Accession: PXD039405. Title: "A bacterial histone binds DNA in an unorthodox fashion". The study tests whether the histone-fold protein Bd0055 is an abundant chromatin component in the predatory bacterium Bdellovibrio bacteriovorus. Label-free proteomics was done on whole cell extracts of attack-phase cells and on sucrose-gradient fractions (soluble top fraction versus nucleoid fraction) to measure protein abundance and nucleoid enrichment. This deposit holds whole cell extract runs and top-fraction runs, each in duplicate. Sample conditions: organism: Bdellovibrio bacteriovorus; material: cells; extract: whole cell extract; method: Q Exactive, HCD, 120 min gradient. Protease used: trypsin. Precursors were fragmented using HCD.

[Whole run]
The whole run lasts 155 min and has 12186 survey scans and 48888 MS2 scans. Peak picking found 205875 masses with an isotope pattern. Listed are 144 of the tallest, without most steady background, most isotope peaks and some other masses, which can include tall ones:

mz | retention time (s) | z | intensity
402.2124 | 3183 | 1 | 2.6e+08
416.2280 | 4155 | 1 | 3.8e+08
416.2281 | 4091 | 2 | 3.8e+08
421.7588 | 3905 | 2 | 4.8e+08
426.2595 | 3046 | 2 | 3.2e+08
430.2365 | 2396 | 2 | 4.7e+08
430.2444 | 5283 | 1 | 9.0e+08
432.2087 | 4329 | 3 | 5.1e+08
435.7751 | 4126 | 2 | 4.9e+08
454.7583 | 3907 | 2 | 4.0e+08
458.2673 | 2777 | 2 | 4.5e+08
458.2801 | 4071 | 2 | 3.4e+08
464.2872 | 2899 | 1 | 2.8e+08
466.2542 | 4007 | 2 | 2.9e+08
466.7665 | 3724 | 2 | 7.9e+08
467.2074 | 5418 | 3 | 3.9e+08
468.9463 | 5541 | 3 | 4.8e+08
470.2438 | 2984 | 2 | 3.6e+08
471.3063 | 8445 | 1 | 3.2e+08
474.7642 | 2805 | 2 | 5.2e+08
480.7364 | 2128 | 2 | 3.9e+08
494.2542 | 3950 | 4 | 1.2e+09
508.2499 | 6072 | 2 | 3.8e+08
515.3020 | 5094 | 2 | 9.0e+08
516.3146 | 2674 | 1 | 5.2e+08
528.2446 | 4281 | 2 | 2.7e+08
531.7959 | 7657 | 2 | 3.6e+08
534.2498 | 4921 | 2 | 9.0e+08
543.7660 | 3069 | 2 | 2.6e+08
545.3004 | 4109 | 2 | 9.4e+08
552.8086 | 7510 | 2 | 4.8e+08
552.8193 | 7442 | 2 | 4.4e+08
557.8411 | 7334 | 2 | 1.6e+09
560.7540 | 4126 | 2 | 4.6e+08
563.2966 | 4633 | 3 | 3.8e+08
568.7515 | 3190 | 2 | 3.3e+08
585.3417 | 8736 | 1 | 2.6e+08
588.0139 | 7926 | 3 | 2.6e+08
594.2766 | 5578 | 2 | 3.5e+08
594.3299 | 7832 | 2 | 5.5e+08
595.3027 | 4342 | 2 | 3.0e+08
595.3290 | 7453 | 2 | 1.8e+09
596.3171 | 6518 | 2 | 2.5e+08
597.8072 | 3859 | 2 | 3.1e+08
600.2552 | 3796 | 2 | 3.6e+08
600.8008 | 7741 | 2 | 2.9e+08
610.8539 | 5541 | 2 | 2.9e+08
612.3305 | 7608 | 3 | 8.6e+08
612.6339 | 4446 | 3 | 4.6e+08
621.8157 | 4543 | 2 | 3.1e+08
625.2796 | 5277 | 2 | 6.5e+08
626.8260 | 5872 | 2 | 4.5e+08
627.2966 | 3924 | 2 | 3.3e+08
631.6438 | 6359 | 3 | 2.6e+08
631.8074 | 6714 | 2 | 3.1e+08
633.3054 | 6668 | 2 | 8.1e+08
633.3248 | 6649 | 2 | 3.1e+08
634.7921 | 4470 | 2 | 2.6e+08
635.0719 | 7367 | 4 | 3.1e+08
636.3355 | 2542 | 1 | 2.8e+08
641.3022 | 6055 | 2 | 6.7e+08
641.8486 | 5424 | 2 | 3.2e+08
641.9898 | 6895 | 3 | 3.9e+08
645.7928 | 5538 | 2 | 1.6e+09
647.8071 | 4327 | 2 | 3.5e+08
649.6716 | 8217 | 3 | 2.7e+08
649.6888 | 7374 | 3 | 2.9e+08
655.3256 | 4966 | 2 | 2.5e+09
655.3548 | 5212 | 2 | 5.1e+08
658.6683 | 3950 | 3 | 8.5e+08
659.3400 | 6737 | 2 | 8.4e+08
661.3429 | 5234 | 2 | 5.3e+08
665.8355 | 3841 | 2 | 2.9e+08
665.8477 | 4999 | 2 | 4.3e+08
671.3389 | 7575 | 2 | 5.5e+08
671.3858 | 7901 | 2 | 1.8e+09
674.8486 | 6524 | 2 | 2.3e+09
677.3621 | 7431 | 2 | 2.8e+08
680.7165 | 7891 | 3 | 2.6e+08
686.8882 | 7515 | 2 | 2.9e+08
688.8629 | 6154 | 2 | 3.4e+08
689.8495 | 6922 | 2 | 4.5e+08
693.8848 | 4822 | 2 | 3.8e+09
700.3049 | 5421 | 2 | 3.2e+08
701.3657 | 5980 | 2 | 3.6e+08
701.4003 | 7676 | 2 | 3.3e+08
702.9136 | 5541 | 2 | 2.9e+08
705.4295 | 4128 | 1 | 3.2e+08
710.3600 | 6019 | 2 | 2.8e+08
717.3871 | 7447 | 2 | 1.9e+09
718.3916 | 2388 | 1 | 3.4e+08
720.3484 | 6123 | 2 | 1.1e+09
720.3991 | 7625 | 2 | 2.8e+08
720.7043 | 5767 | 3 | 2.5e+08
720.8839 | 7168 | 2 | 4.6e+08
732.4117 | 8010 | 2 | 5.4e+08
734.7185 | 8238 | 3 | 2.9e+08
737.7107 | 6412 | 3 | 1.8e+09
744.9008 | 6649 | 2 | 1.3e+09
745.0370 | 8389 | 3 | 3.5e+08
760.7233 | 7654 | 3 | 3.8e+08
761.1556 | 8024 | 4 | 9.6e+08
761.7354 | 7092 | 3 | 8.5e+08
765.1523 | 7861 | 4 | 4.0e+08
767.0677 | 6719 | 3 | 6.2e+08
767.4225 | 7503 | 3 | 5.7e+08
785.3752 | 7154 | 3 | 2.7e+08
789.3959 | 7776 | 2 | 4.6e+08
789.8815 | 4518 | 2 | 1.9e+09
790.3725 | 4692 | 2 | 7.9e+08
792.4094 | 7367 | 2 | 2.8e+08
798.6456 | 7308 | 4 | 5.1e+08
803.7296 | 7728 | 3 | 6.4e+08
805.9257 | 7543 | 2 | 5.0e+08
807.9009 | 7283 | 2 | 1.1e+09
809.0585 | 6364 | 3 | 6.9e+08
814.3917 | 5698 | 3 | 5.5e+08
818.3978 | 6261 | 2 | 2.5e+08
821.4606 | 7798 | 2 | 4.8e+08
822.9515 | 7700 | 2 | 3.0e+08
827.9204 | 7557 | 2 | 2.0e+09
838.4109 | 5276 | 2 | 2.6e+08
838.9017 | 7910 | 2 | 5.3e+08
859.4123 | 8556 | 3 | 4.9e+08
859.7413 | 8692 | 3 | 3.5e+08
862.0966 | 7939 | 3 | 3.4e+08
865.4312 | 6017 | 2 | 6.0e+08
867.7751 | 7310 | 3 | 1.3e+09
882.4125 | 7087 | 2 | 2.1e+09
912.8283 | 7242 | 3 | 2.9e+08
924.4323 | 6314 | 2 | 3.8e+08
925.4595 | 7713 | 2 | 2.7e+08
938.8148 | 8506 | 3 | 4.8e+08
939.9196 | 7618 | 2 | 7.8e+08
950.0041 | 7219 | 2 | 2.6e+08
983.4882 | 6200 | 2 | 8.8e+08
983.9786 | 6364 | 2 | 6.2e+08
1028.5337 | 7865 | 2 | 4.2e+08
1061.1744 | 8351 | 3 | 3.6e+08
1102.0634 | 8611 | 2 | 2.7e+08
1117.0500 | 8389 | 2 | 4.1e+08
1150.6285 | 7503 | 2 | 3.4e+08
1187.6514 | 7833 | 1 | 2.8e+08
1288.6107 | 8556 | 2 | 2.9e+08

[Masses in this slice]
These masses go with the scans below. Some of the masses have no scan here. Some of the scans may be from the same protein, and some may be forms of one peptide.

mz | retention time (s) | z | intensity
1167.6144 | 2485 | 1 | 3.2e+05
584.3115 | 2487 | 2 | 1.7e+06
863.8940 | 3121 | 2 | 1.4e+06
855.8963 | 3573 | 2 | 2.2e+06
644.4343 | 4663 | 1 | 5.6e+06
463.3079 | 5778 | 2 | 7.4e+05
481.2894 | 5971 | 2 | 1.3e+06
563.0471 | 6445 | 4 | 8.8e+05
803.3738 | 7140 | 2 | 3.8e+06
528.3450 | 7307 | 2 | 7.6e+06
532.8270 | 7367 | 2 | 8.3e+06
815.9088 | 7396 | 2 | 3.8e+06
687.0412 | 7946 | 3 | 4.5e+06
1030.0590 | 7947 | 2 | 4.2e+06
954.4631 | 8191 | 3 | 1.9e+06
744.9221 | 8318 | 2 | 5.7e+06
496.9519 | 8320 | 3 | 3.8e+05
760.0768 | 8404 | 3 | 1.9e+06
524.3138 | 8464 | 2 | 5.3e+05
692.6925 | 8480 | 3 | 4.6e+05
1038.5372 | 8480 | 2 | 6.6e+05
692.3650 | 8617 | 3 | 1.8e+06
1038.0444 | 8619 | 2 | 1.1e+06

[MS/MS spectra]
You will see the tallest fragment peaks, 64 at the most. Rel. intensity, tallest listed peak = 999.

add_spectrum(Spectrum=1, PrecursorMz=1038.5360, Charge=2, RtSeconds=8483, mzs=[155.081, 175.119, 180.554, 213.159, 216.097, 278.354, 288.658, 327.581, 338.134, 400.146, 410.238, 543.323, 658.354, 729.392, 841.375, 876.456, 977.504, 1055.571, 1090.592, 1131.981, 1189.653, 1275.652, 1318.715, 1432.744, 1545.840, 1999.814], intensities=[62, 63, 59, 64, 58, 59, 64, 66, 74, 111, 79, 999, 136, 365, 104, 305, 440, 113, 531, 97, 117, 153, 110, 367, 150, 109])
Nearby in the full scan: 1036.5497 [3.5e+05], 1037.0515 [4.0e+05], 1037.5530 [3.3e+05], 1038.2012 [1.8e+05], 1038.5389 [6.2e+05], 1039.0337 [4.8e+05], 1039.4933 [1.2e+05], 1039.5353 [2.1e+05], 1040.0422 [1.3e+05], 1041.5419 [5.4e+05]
Leading candidate: DSQSLLDQVITFAN[+0.9840]GPLTR, confident, 99%
Explained peaks: 175.119 -> y1; 543.323 -> y5; 658.354 -> y6; 729.392 -> y7; 876.456 -> y8; 977.504 -> y9; 1090.592 -> y10; 1189.653 -> y11; 1432.744 -> y13; 1545.840 -> y14; 400.146 -> b4-H2O; 155.081 -> internal-GP; 213.159 -> internal-VI; 216.097 -> internal-SQ

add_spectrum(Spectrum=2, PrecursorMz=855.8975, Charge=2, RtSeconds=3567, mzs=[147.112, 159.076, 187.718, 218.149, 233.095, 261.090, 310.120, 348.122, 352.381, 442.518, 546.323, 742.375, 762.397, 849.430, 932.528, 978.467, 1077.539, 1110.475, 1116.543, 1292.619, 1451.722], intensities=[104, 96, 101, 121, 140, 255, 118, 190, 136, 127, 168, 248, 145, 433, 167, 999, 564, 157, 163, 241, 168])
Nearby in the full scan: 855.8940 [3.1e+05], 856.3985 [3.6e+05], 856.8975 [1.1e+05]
Leading candidate: MESASQVESSEGTAVAK, confident, 99%
Explained peaks: 147.112 -> y1; 218.149 -> y2; 546.323 -> y6; 762.397 -> y8; 849.430 -> y9; 978.467 -> y10; 1077.539 -> y11; 1292.619 -> y13; 261.090 -> b2; 348.122 -> b3; 233.095 -> a2; 159.076 -> internal-SA

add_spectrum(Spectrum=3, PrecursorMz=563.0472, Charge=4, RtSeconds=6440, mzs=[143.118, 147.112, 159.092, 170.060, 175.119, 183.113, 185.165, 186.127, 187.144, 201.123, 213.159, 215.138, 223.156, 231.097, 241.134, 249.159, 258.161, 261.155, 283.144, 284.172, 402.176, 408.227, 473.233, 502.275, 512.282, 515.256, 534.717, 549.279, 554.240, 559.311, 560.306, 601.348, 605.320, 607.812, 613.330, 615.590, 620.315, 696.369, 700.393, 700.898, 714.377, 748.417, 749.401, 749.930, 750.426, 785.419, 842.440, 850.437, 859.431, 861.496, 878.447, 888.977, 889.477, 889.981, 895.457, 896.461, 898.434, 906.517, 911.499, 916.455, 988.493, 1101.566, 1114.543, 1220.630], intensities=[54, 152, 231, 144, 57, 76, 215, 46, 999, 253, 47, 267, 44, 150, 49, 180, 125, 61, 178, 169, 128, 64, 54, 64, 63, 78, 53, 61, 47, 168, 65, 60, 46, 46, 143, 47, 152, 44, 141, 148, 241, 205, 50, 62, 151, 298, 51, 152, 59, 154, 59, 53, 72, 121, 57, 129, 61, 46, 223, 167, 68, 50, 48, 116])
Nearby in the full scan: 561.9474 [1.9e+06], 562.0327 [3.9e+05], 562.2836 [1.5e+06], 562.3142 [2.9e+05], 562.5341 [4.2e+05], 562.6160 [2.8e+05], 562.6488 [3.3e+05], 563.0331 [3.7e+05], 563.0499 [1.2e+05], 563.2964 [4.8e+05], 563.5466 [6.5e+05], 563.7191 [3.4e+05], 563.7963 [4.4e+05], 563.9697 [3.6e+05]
Leading candidate: TLEEPPAHVVFIMATTEVHK, confident, 99%
Explained peaks: 147.112 -> y1; 284.172 -> y2; 512.282 -> y4; 613.330 -> y5; 714.377 -> y6; 785.419 -> y7; 916.455 -> y8; 888.977 -> y16^2+; 215.138 -> b2; 1220.630 -> b11; 696.369 -> y6-H2O; 187.144 -> a2; 502.275 -> internal-PPAHV; 601.348 -> internal-PPAHVV; 889.477 -> y16^2+ iso1; 889.981 -> y16^2+ iso2

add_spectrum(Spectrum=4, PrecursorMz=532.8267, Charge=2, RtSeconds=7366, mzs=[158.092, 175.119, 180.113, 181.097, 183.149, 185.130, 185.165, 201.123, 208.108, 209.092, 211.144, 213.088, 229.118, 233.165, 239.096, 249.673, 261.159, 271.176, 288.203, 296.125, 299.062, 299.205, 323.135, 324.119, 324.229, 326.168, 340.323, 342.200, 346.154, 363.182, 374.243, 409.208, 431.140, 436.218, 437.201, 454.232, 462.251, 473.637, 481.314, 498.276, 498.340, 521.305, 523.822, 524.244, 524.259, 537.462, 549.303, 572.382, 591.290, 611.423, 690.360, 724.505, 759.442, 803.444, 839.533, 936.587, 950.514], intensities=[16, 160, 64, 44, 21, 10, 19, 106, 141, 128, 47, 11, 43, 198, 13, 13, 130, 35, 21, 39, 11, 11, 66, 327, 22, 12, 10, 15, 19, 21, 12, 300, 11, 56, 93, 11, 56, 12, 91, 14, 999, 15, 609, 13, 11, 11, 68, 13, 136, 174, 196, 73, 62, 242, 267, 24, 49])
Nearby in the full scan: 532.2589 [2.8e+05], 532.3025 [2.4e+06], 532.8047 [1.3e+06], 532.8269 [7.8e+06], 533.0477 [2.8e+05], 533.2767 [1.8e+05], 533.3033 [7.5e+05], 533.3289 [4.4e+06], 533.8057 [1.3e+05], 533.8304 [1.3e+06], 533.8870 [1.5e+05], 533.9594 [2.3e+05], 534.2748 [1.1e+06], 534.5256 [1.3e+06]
Leading candidate: QPDLIPLLR, confident, 99%
Explained peaks: 175.119 -> y1; 288.203 -> y2; 498.340 -> y4; 249.673 -> y4^2+; 611.423 -> y5; 724.505 -> y6; 839.533 -> y7; 936.587 -> y8; 454.232 -> b4; 158.092 -> y1-NH3; 271.176 -> y2-NH3; 481.314 -> y4-NH3; 208.108 -> b2-H2O; 209.092 -> b2-NH3; 323.135 -> b3-H2O; 324.119 -> b3-NH3; 436.218 -> b4-H2O; 437.201 -> b4-NH3; 549.303 -> b5-H2O; 759.442 -> b7-H2O; 523.822 -> parent-H2O^2+; 183.149 -> internal-IP-CO; 201.123 -> internal-DL-CO; 211.144 -> internal-IP; 213.088 -> internal-PD; 229.118 -> internal-DL; 324.229 -> internal-LIP; 342.200 -> internal-DLI
Likely interfering peptide: LFIVEVMGR (2+, m/z 532.30): 261.159 -> b2; 363.182 -> y3; 374.243 -> b3; 462.251 -> y4; 591.290 -> y5; 690.360 -> y6; 803.444 -> y7; 950.514 -> y8

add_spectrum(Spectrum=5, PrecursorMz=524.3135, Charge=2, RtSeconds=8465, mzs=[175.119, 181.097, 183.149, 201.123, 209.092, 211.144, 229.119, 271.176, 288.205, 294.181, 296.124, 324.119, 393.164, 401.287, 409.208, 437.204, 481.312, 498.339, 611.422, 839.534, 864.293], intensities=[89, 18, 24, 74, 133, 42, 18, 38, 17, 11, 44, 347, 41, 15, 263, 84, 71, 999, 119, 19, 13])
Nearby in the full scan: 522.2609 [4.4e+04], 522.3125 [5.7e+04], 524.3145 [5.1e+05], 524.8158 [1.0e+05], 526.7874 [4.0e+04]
Against scan 4, the neutral mass is about 17.03 Da lighter. The peaks in common include that scan's y1, y2, y4, y5 and y7. Moved by the same mass: scan 4's b4 to 437.204.
Leading candidate: [-17.0265]-QPDLIPLLR, confident, 99%
Explained peaks: 175.119 -> y1; 288.205 -> y2; 401.287 -> y3; 498.339 -> y4; 611.422 -> y5; 839.534 -> y7; 209.092 -> b2; 324.119 -> b3; 437.204 -> b4; 271.176 -> y2-NH3; 481.312 -> y4-NH3; 181.097 -> a2; 296.124 -> a3; 409.208 -> a4; 183.149 -> internal-IP-CO; 201.123 -> internal-DL-CO; 211.144 -> internal-IP; 229.119 -> internal-DL

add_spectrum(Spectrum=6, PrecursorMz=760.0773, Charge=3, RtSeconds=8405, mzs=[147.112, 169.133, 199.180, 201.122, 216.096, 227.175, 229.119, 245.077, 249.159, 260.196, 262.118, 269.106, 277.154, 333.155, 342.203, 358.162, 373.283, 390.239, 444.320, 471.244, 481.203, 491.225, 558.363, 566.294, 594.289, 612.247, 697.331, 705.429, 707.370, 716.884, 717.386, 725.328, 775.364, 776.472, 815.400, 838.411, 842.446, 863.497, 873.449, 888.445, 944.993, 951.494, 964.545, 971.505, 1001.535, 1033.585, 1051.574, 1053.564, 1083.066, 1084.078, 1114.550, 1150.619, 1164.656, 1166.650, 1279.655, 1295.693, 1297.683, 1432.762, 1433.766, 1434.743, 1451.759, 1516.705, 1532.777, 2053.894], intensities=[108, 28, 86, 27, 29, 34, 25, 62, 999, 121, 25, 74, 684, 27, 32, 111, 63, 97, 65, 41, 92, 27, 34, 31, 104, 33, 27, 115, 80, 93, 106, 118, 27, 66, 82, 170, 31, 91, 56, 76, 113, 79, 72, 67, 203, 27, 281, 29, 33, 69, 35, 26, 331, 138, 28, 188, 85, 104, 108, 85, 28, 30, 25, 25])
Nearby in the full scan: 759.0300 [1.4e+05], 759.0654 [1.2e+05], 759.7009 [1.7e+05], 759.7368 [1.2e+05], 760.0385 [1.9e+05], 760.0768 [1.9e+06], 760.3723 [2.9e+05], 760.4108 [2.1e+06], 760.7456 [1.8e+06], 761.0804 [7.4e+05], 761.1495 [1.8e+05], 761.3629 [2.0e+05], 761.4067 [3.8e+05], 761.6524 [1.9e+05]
Leading candidate: IYIIDEVHMLSTSAFNALLK, confident, 99%
Explained peaks: 147.112 -> y1; 260.196 -> y2; 373.283 -> y3; 444.320 -> y4; 558.363 -> y5; 705.429 -> y6; 776.472 -> y7; 863.497 -> y8; 964.545 -> y9; 1051.574 -> y10; 1164.656 -> y11; 1295.693 -> y12; 1432.762 -> y13; 716.884 -> y13^2+; 888.445 -> y16^2+; 944.993 -> y17^2+; 1001.535 -> y18^2+; 1083.066 -> y19^2+; 277.154 -> b2; 390.239 -> b3; 1114.550 -> b9; 249.159 -> a2; 199.180 -> internal-II-CO; 201.122 -> internal-LS; 227.175 -> internal-II; 229.119 -> internal-ID; 245.077 -> internal-DE; 262.118 -> internal-FN; 269.106 -> internal-HM; 333.155 -> internal-AFN; 342.203 -> internal-IID; 358.162 -> internal-IDE; 471.244 -> internal-IIDE; 481.203 -> internal-DEVH; 717.386 -> y13^2+ iso1; 1433.766 -> y13 iso1

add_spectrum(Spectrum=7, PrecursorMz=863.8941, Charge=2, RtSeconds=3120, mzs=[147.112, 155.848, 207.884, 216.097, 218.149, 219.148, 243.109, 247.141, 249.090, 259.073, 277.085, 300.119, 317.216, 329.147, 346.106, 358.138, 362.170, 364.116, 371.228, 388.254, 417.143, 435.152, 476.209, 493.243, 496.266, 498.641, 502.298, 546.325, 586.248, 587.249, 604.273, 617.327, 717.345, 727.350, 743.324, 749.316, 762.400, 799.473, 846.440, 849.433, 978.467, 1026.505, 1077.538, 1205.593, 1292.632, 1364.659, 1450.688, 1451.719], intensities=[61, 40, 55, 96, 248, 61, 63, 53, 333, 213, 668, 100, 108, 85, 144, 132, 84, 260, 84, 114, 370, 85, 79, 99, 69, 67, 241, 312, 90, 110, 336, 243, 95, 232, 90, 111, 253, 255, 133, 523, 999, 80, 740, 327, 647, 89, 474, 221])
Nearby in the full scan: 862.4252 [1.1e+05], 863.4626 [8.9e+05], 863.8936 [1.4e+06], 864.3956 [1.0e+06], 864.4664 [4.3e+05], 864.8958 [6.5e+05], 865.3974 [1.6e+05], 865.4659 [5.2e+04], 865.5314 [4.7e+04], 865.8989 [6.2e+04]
Compared with scan 2, this peptide measures about 15.99 Da heavier. Shared peaks include that scan's y1, y2, y6, y8, y9, y10, y11 and y13. Shifted by that mass: that scan's b2 to 277.085, b3 to 364.116.
Leading candidate: M[+15.9949]ESASQVESSEGTAVAK, confident, 99%
Explained peaks: 147.112 -> y1; 218.149 -> y2; 317.216 -> y3; 388.254 -> y4; 546.325 -> y6; 762.400 -> y8; 849.433 -> y9; 978.467 -> y10; 1077.538 -> y11; 1205.593 -> y12; 1292.632 -> y13; 1450.688 -> y15; 277.085 -> b2; 364.116 -> b3; 435.152 -> b4; 749.316 -> b7; 371.228 -> y4-NH3; 717.345 -> y15-NH3^2+; 259.073 -> b2-H2O; 300.119 -> b3-CH4SO; 346.106 -> b3-H2O; 417.143 -> b4-H2O; 586.248 -> b6-CH4SO; 249.090 -> a2; 216.097 -> internal-SQ

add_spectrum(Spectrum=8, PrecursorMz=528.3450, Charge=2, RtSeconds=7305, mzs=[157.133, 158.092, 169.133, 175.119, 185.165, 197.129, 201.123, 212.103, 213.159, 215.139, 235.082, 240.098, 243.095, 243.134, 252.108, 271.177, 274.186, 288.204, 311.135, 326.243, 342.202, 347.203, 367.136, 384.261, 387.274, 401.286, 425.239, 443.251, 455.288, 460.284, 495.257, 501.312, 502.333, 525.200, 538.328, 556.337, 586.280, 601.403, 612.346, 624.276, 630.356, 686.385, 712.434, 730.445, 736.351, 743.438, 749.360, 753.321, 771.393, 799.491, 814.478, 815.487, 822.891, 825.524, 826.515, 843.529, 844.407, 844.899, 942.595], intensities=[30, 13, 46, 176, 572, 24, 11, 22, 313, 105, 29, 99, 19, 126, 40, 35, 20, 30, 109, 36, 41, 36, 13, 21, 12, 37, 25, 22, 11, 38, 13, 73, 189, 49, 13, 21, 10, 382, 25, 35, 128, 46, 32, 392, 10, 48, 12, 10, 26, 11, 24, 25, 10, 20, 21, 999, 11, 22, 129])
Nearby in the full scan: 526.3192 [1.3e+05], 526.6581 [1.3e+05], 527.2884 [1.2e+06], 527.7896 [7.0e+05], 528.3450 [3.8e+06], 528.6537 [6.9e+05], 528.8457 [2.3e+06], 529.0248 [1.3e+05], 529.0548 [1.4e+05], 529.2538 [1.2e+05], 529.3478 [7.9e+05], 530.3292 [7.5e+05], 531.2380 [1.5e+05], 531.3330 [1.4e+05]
Leading candidate: IVLEVTLLR, confident, 99%
Explained peaks: 175.119 -> y1; 288.204 -> y2; 401.286 -> y3; 502.333 -> y4; 601.403 -> y5; 730.445 -> y6; 843.529 -> y7; 942.595 -> y8; 213.159 -> b2; 326.243 -> b3; 455.288 -> b4; 158.092 -> y1-NH3; 271.177 -> y2-NH3; 384.261 -> y3-NH3; 712.434 -> y6-H2O; 825.524 -> y7-H2O; 185.165 -> a2; 197.129 -> internal-TL-H2O; 201.123 -> internal-VT; 215.139 -> internal-TL; 243.134 -> internal-LE; 342.202 -> internal-VLE; 443.251 -> internal-LEVT

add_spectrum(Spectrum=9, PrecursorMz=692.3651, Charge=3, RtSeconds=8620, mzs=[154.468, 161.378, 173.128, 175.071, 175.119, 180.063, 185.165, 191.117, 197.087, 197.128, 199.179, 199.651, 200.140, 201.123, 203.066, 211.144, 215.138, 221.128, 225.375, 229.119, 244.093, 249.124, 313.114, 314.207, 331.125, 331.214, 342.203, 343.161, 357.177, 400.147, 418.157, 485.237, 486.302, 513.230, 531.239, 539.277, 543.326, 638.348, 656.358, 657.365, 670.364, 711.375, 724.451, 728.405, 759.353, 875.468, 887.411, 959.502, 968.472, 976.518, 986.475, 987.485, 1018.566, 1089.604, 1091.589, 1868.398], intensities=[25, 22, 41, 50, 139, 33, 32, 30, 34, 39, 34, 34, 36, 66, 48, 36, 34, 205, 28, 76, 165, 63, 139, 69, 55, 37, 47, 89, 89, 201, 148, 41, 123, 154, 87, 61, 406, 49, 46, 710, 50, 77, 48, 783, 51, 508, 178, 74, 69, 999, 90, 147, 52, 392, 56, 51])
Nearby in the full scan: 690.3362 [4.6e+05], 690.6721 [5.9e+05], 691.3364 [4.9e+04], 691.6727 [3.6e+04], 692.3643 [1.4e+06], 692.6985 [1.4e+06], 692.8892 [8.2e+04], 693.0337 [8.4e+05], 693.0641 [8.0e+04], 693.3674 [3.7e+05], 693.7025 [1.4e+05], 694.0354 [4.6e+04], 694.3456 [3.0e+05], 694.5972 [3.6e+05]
Against scan 1, this peptide measures about 0.98 Da lighter. Recurring here: scan 1's y1 and y5. Moved by the same mass: that scan's y6 to 657.365, y7 to 728.405, y8 to 875.468, y9 to 976.518, y10 to 1089.604.
Leading candidate: DSQSLLDQVITFANGPLTR, confident, 99%
Explained peaks: 175.119 -> y1; 486.302 -> y4; 543.326 -> y5; 657.365 -> y6; 728.405 -> y7; 875.468 -> y8; 976.518 -> y9; 1089.604 -> y10; 203.066 -> b2; 331.125 -> b3; 418.157 -> b4; 531.239 -> b5; 759.353 -> b7; 887.411 -> b8; 986.475 -> b9; 711.375 -> y7-NH3; 959.502 -> y9-NH3; 313.114 -> b3-H2O; 400.147 -> b4-H2O; 513.230 -> b5-H2O; 968.472 -> b9-H2O; 175.071 -> a2; 173.128 -> internal-SL-CO; 197.128 -> internal-IT-H2O; 201.123 -> internal-SL; 211.144 -> internal-PL; 215.138 -> internal-IT; 221.128 -> internal-TF-CO; 229.119 -> internal-LD; 244.093 -> internal-DQ; 249.124 -> internal-TF; 314.207 -> internal-SLL; 342.203 -> internal-LLD; 343.161 -> internal-DQV; 357.177 -> internal-LDQ

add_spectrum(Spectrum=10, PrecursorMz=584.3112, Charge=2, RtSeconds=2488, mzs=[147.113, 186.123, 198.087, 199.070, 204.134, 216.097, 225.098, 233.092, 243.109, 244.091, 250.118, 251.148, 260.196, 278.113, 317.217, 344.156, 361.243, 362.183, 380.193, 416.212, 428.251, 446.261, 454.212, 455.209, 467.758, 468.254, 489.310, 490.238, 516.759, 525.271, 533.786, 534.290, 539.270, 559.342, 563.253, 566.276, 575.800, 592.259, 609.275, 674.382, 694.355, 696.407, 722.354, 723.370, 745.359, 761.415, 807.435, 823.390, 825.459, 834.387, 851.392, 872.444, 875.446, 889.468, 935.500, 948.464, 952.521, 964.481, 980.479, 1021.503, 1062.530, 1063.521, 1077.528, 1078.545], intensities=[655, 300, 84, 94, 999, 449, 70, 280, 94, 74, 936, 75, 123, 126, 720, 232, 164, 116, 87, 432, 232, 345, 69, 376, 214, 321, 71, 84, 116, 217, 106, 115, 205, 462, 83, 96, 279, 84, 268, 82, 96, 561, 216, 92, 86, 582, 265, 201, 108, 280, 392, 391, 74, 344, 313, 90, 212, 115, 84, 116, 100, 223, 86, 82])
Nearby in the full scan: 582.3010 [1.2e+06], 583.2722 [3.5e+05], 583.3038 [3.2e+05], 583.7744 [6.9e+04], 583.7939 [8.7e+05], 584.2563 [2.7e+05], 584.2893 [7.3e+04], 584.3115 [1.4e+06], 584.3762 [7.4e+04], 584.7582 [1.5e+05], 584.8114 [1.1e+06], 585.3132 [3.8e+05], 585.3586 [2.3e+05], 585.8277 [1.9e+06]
Leading candidate: TNQQHLELGK, confident, 99%
Explained peaks: 147.113 -> y1; 204.134 -> y2; 317.217 -> y3; 446.261 -> y4; 559.342 -> y5; 696.407 -> y6; 952.521 -> y8; 533.786 -> y9^2+; 216.097 -> b2; 344.156 -> b3; 609.275 -> b5; 722.354 -> b6; 851.392 -> b7; 964.481 -> b8; 1021.503 -> b9; 186.123 -> y2-H2O; 428.251 -> y4-H2O; 807.435 -> y7-NH3; 935.500 -> y8-NH3; 467.758 -> y8-H2O^2+; 468.254 -> y8-NH3^2+; 525.271 -> y9-NH3^2+; 198.087 -> b2-H2O; 199.070 -> b2-NH3; 575.800 -> parent-NH3^2+; 243.109 -> internal-NQ; 251.148 -> internal-HL; 362.183 -> internal-HLE-H2O; 380.193 -> internal-HLE; 534.290 -> y9^2+ iso1

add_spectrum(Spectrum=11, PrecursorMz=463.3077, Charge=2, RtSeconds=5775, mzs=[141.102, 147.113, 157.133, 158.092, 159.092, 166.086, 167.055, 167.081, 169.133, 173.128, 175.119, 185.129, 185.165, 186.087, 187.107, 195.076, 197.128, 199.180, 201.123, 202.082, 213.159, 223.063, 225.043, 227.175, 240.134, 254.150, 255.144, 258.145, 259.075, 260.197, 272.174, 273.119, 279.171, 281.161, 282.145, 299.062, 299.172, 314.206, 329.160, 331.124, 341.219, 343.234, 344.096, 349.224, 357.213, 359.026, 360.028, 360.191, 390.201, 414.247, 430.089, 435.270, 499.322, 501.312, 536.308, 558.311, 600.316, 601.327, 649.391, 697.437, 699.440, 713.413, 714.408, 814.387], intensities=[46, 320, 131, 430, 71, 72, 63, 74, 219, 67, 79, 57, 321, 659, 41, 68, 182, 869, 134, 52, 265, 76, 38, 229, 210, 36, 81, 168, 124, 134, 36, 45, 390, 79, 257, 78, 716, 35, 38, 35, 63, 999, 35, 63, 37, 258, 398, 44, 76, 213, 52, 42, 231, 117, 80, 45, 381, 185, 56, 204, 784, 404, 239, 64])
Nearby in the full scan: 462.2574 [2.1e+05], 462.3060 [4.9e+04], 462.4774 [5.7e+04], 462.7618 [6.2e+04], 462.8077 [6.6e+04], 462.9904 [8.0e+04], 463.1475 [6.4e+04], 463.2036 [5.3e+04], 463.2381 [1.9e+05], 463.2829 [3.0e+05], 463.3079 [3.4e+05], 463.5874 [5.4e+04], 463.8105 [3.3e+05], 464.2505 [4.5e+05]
Leading candidate: LISLGVPVK, fairly confident, 90%
Explained peaks: 147.113 -> y1; 343.234 -> y3; 499.322 -> y5; 699.440 -> y7; 227.175 -> b2; 314.206 -> b3; 341.219 -> y7-H2O^2+; 199.180 -> a2; 240.134 -> internal-SLG-H2O; 254.150 -> internal-GVP; 258.145 -> internal-SLG; 357.213 -> internal-SLGV

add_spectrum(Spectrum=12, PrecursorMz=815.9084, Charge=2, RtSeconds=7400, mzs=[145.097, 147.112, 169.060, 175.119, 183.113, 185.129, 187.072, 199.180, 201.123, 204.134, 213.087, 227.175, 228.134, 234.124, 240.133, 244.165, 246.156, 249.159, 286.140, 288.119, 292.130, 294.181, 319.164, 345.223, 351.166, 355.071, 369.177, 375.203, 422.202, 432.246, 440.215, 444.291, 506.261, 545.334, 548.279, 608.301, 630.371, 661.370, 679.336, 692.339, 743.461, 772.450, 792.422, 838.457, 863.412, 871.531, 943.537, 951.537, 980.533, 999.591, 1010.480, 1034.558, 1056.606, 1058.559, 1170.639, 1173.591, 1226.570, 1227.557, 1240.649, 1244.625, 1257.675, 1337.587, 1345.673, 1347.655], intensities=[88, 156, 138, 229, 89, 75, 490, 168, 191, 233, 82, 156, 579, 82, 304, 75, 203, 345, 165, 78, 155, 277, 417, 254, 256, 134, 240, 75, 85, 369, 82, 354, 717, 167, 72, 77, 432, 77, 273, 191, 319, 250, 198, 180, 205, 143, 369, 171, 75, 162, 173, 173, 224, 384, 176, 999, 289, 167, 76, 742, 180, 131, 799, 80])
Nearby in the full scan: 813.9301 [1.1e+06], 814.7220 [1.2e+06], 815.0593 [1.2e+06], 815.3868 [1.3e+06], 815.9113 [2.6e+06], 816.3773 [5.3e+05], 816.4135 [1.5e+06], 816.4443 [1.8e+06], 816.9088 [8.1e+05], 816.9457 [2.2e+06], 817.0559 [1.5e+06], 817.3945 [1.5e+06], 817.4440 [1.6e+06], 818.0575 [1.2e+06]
Leading candidate: EGVTADDEALWVVAR, confident, 99%
Explained peaks: 175.119 -> y1; 246.156 -> y2; 345.223 -> y3; 444.291 -> y4; 630.371 -> y5; 743.461 -> y6; 943.537 -> y8; 1058.559 -> y9; 1173.591 -> y10; 1244.625 -> y11; 1345.673 -> y12; 187.072 -> b2; 286.140 -> b3; 169.060 -> b2-H2O; 369.177 -> b4-H2O; 440.215 -> b5-H2O; 183.113 -> internal-VT-H2O; 185.129 -> internal-AL; 201.123 -> internal-VT; 288.119 -> internal-TAD

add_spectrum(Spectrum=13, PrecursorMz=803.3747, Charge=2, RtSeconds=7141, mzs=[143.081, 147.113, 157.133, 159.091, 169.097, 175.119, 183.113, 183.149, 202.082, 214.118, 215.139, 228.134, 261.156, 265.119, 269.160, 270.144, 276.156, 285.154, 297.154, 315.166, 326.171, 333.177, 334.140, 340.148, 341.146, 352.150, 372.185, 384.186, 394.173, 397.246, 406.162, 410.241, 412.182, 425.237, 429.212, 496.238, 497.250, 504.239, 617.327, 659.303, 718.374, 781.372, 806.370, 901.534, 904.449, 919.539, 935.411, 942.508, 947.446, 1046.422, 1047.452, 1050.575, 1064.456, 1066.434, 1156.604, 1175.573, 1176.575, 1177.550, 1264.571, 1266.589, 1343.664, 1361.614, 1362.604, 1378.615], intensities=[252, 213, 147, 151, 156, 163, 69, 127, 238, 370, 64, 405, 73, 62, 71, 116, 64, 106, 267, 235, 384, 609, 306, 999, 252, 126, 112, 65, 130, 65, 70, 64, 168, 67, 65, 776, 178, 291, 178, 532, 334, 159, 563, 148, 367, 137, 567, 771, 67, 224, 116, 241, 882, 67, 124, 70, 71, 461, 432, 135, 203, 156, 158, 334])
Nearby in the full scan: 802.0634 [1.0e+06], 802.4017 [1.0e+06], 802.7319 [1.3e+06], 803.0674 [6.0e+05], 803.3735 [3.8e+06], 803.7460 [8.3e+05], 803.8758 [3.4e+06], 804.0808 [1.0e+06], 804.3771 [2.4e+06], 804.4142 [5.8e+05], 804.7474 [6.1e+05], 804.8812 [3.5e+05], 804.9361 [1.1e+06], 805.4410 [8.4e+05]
Leading candidate: GGINSLEEFYYGEK, confident, 99%
Explained peaks: 147.113 -> y1; 276.156 -> y2; 333.177 -> y3; 496.238 -> y4; 659.303 -> y5; 806.370 -> y6; 935.411 -> y7; 1064.456 -> y8; 1177.550 -> y9; 1264.571 -> y10; 1378.615 -> y11; 228.134 -> b3; 429.212 -> b5; 947.446 -> b9; 315.166 -> y3-H2O; 412.182 -> b5-NH3; 202.082 -> internal-NS; 285.154 -> internal-GIN; 372.185 -> internal-GINS; 406.162 -> internal-EEF
Likely interfering peptide: AAAIAVIHTAM[+15.9949]PAGDVWTIDQNK (3+, m/z 803.75): 143.081 -> b2; 214.118 -> b3; 261.156 -> y2; 504.239 -> y4; 617.327 -> y5; 718.374 -> y6; 904.449 -> y7; 919.539 -> b10; 1175.573 -> y10; 1343.664 -> y12

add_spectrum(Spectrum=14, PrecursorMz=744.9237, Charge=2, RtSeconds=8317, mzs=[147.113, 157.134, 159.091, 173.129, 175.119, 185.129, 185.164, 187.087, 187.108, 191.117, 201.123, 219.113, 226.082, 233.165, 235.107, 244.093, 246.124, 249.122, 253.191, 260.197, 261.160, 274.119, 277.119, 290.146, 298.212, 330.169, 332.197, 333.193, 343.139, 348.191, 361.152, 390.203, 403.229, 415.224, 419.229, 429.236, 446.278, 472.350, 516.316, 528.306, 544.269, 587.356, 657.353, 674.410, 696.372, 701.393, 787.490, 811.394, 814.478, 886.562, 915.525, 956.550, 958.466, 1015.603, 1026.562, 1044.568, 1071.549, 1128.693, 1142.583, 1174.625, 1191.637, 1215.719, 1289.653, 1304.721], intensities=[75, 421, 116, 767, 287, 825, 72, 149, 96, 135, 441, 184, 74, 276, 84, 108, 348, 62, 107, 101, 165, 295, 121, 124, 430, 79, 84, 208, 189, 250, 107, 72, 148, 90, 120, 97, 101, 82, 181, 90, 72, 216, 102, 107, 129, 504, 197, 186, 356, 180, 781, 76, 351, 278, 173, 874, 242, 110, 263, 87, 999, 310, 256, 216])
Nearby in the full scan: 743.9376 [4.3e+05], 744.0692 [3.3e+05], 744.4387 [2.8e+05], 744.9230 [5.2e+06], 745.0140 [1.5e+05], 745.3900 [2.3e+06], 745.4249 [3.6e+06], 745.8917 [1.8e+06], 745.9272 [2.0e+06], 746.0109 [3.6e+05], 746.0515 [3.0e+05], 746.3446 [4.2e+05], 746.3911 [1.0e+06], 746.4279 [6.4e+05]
Leading candidate: ALLFETLNALIDR, confident, 99%
Explained peaks: 175.119 -> y1; 290.146 -> y2; 403.229 -> y3; 516.316 -> y4; 587.356 -> y5; 701.393 -> y6; 814.478 -> y7; 915.525 -> y8; 1044.568 -> y9; 1191.637 -> y10; 1304.721 -> y11; 185.129 -> b2; 298.212 -> b3; 1026.562 -> y9-H2O; 157.134 -> a2; 233.165 -> internal-LF-CO; 249.122 -> internal-FE-CO; 261.160 -> internal-LF; 277.119 -> internal-FE; 390.203 -> internal-LFE

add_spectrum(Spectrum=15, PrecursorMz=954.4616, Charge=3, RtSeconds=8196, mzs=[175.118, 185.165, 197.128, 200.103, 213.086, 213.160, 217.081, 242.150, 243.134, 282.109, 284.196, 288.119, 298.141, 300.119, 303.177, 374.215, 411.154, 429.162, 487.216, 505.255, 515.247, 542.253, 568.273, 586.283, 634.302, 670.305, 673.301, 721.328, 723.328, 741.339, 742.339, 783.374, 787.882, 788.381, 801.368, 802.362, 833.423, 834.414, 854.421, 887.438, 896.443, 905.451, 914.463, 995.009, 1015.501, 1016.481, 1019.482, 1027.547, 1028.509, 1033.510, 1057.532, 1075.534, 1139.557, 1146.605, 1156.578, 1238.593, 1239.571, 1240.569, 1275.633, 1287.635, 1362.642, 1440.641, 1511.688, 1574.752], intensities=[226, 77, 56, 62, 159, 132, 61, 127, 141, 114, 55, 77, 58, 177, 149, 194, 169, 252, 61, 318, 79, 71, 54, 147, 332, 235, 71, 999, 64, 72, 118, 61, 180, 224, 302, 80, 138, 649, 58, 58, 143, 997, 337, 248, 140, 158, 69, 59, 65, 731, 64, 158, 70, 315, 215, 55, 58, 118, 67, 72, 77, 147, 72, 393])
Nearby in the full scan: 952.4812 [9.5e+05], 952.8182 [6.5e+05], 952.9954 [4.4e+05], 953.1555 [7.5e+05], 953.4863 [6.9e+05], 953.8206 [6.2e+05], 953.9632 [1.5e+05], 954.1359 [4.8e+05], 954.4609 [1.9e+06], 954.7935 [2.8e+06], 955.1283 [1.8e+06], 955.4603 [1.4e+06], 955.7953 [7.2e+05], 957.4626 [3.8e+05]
Leading candidate: VSEAQASQILEMPDSELQALSEMAQR, confident, 99%
Explained peaks: 175.118 -> y1; 303.177 -> y2; 374.215 -> y3; 505.255 -> y4; 634.302 -> y5; 721.328 -> y6; 834.414 -> y7; 905.451 -> y8; 1033.510 -> y9; 1146.605 -> y10; 1275.633 -> y11; 1574.752 -> y14; 787.882 -> y14^2+; 515.247 -> b5; 586.283 -> b6; 801.368 -> b8; 914.463 -> b9; 1027.547 -> b10; 1156.578 -> b11; 1287.635 -> b12; 887.438 -> y8-H2O; 1015.501 -> y9-H2O; 1016.481 -> y9-NH3; 298.141 -> b3-H2O; 568.273 -> b6-H2O; 783.374 -> b8-H2O; 896.443 -> b9-H2O; 1139.557 -> b11-NH3; 200.103 -> internal-AQ; 213.086 -> internal-PD; 217.081 -> internal-SE; 242.150 -> internal-QI; 243.134 -> internal-LE; 282.109 -> internal-PDS-H2O; 288.119 -> internal-SEA; 300.119 -> internal-PDS; 429.162 -> internal-PDSE; 670.305 -> internal-PDSELQ; 788.381 -> y14^2+ iso1

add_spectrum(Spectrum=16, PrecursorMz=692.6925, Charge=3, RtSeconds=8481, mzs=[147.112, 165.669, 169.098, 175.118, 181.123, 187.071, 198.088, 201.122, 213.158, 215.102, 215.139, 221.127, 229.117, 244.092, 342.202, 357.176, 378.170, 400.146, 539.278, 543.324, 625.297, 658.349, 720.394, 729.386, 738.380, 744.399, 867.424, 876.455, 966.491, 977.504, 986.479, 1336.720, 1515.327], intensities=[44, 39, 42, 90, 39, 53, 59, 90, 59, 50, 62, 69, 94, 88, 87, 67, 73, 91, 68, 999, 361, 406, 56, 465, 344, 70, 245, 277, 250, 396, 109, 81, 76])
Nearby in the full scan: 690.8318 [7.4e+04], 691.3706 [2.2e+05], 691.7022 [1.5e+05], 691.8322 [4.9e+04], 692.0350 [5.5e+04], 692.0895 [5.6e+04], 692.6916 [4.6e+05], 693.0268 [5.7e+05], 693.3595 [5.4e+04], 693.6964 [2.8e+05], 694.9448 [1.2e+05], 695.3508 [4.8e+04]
Same neutral mass as scan 1, at another charge and at about the same time. Recurring here: scan 1's y1, y5, y6, y7, y8 and y9.
Leading candidate: DSQSLLDQVITFAN[+0.9840]GPLTR, fairly confident, 90%
Explained peaks: 175.118 -> y1; 543.324 -> y5; 658.349 -> y6; 729.386 -> y7; 876.455 -> y8; 977.504 -> y9; 986.479 -> b9; 400.146 -> b4-H2O; 187.071 -> internal-AN[+0.9840]; 201.122 -> internal-SL; 213.158 -> internal-VI; 215.139 -> internal-IT; 229.117 -> internal-LD; 244.092 -> internal-DQ; 342.202 -> internal-LLD; 357.176 -> internal-LDQ

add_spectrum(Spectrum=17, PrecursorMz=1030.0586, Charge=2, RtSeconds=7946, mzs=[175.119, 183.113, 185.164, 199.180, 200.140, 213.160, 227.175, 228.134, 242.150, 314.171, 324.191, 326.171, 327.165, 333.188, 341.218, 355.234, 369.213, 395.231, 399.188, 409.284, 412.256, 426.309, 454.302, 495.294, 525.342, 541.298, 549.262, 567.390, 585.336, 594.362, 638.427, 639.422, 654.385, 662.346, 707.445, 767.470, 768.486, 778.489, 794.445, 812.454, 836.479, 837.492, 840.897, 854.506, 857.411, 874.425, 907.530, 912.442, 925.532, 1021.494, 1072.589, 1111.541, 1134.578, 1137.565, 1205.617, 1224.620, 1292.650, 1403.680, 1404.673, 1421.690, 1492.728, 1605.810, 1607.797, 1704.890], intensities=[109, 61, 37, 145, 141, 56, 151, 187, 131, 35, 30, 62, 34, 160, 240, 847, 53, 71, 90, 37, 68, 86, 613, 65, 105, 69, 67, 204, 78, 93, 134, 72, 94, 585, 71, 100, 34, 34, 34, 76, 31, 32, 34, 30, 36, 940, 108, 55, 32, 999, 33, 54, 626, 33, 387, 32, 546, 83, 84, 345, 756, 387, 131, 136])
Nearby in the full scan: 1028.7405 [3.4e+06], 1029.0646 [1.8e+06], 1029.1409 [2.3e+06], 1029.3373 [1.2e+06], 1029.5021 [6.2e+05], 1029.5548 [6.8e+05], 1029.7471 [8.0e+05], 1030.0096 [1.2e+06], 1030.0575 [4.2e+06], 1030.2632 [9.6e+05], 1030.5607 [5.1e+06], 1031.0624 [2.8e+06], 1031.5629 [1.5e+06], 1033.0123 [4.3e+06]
Leading candidate: IIQVIAESAIFPDLSESAR, confident, 99%
Explained peaks: 175.119 -> y1; 333.188 -> y3; 549.262 -> y5; 662.346 -> y6; 874.425 -> y8; 1021.494 -> y9; 1134.578 -> y10; 1205.617 -> y11; 1292.650 -> y12; 1421.690 -> y13; 1492.728 -> y14; 1605.810 -> y15; 1704.890 -> y16; 227.175 -> b2; 355.234 -> b3; 454.302 -> b4; 567.390 -> b5; 638.427 -> b6; 767.470 -> b7; 854.506 -> b8; 925.532 -> b9; 1403.680 -> y13-H2O; 1404.673 -> y13-NH3; 907.530 -> b9-H2O; 199.180 -> a2; 426.309 -> a4; 185.164 -> internal-VI-CO; 200.140 -> internal-QV-CO; 213.160 -> internal-VI; 228.134 -> internal-QV; 242.150 -> internal-IQ; 314.171 -> internal-IAE; 326.171 -> internal-PDL; 341.218 -> internal-IQV; 412.256 -> internal-QVIA

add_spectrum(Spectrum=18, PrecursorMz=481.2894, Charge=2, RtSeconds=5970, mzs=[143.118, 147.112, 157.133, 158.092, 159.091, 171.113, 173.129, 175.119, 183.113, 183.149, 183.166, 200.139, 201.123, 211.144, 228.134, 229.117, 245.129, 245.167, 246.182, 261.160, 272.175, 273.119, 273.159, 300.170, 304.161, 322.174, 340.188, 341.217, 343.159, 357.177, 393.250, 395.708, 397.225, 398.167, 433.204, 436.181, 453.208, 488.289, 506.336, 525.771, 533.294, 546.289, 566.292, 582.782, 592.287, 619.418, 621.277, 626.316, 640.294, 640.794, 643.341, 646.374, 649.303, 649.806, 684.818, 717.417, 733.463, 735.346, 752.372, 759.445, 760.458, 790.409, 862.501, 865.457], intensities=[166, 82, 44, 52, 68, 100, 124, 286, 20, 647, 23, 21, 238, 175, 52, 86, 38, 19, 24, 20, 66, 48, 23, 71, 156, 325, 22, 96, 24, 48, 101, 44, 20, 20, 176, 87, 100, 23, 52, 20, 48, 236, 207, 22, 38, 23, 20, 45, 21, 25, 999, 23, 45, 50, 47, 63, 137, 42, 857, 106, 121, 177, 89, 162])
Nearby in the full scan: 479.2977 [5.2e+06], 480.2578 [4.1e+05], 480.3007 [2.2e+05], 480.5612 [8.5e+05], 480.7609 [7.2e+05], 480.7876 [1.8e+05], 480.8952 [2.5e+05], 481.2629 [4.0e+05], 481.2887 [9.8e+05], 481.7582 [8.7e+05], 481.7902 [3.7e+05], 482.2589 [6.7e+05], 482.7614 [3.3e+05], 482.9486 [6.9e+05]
Leading candidate: VENLLFVK, fairly confident, 90%
Explained peaks: 147.112 -> y1; 246.182 -> y2; 393.250 -> y3; 506.336 -> y4; 619.418 -> y5; 733.463 -> y6; 862.501 -> y7; 229.117 -> b2; 343.159 -> b3; 201.123 -> a2
Likely interfering peptide: GLFPIEER (2+, m/z 480.76): 171.113 -> b2; 175.119 -> y1; 304.161 -> y2; 433.204 -> y3; 546.289 -> y4; 643.341 -> y5; 790.409 -> y6

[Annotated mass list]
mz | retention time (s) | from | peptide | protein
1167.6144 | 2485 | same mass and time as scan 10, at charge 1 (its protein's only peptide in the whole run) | TNQQHLELGK | ygiD (rests on one peptide)
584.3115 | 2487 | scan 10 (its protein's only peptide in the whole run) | TNQQHLELGK | ygiD (rests on one peptide)
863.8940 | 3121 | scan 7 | M[+15.9949]ESASQVESSEGTAVAK | Uncharacterized protein (Q6MPV0)
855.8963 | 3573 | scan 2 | MESASQVESSEGTAVAK | Uncharacterized protein (Q6MPV0)
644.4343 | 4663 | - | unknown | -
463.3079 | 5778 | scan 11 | LISLGVPVK | dnaX
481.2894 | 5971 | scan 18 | VENLLFVK | dnaX
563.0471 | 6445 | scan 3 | TLEEPPAHVVFIMATTEVHK | dnaX
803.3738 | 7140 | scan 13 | GGINSLEEFYYGEK | Uncharacterized protein (Q6MPV0)
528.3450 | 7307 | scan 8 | IVLEVTLLR | dnaX
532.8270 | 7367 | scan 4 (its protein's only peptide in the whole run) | QPDLIPLLR | atpE (rests on one peptide)
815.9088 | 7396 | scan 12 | EGVTADDEALWVVAR | dnaX
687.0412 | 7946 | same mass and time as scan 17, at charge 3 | IIQVIAESAIFPDLSESAR | Uncharacterized protein (Q6MPV0)
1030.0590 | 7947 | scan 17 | IIQVIAESAIFPDLSESAR | Uncharacterized protein (Q6MPV0)
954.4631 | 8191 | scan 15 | VSEAQASQILEMPDSELQALSEMAQR | dnaX
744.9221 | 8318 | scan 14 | ALLFETLNALIDR | dnaX
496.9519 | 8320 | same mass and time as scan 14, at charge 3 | ALLFETLNALIDR | dnaX
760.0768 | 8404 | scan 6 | IYIIDEVHMLSTSAFNALLK | dnaX
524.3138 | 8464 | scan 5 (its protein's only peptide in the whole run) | [-17.0265]-QPDLIPLLR | atpE (rests on one peptide)
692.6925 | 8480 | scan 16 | DSQSLLDQVITFAN[+0.9840]GPLTR | dnaX
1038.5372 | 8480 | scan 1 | DSQSLLDQVITFAN[+0.9840]GPLTR | dnaX
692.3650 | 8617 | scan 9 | DSQSLLDQVITFANGPLTR | dnaX
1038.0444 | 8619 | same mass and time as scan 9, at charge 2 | DSQSLLDQVITFANGPLTR | dnaX

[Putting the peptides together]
- Scans 1, 3, 6, 8, 9, 11, 12, 14, 15, 16 and 18: 9 peptides of DNA polymerase III subunit gamma/tau (dnaX, Q6MH32). These scans cover residues 138-177, 210-224, 232-250, 263-275, 313-338, 366-374, 510-517 and 522-530 of its 621 residues.
- Scans 2, 7, 13 and 17: 3 peptides of Uncharacterized protein (Bd0740, Q6MPV0). These scans cover residues 1-17, 42-55 and 274-292 of its 379 residues.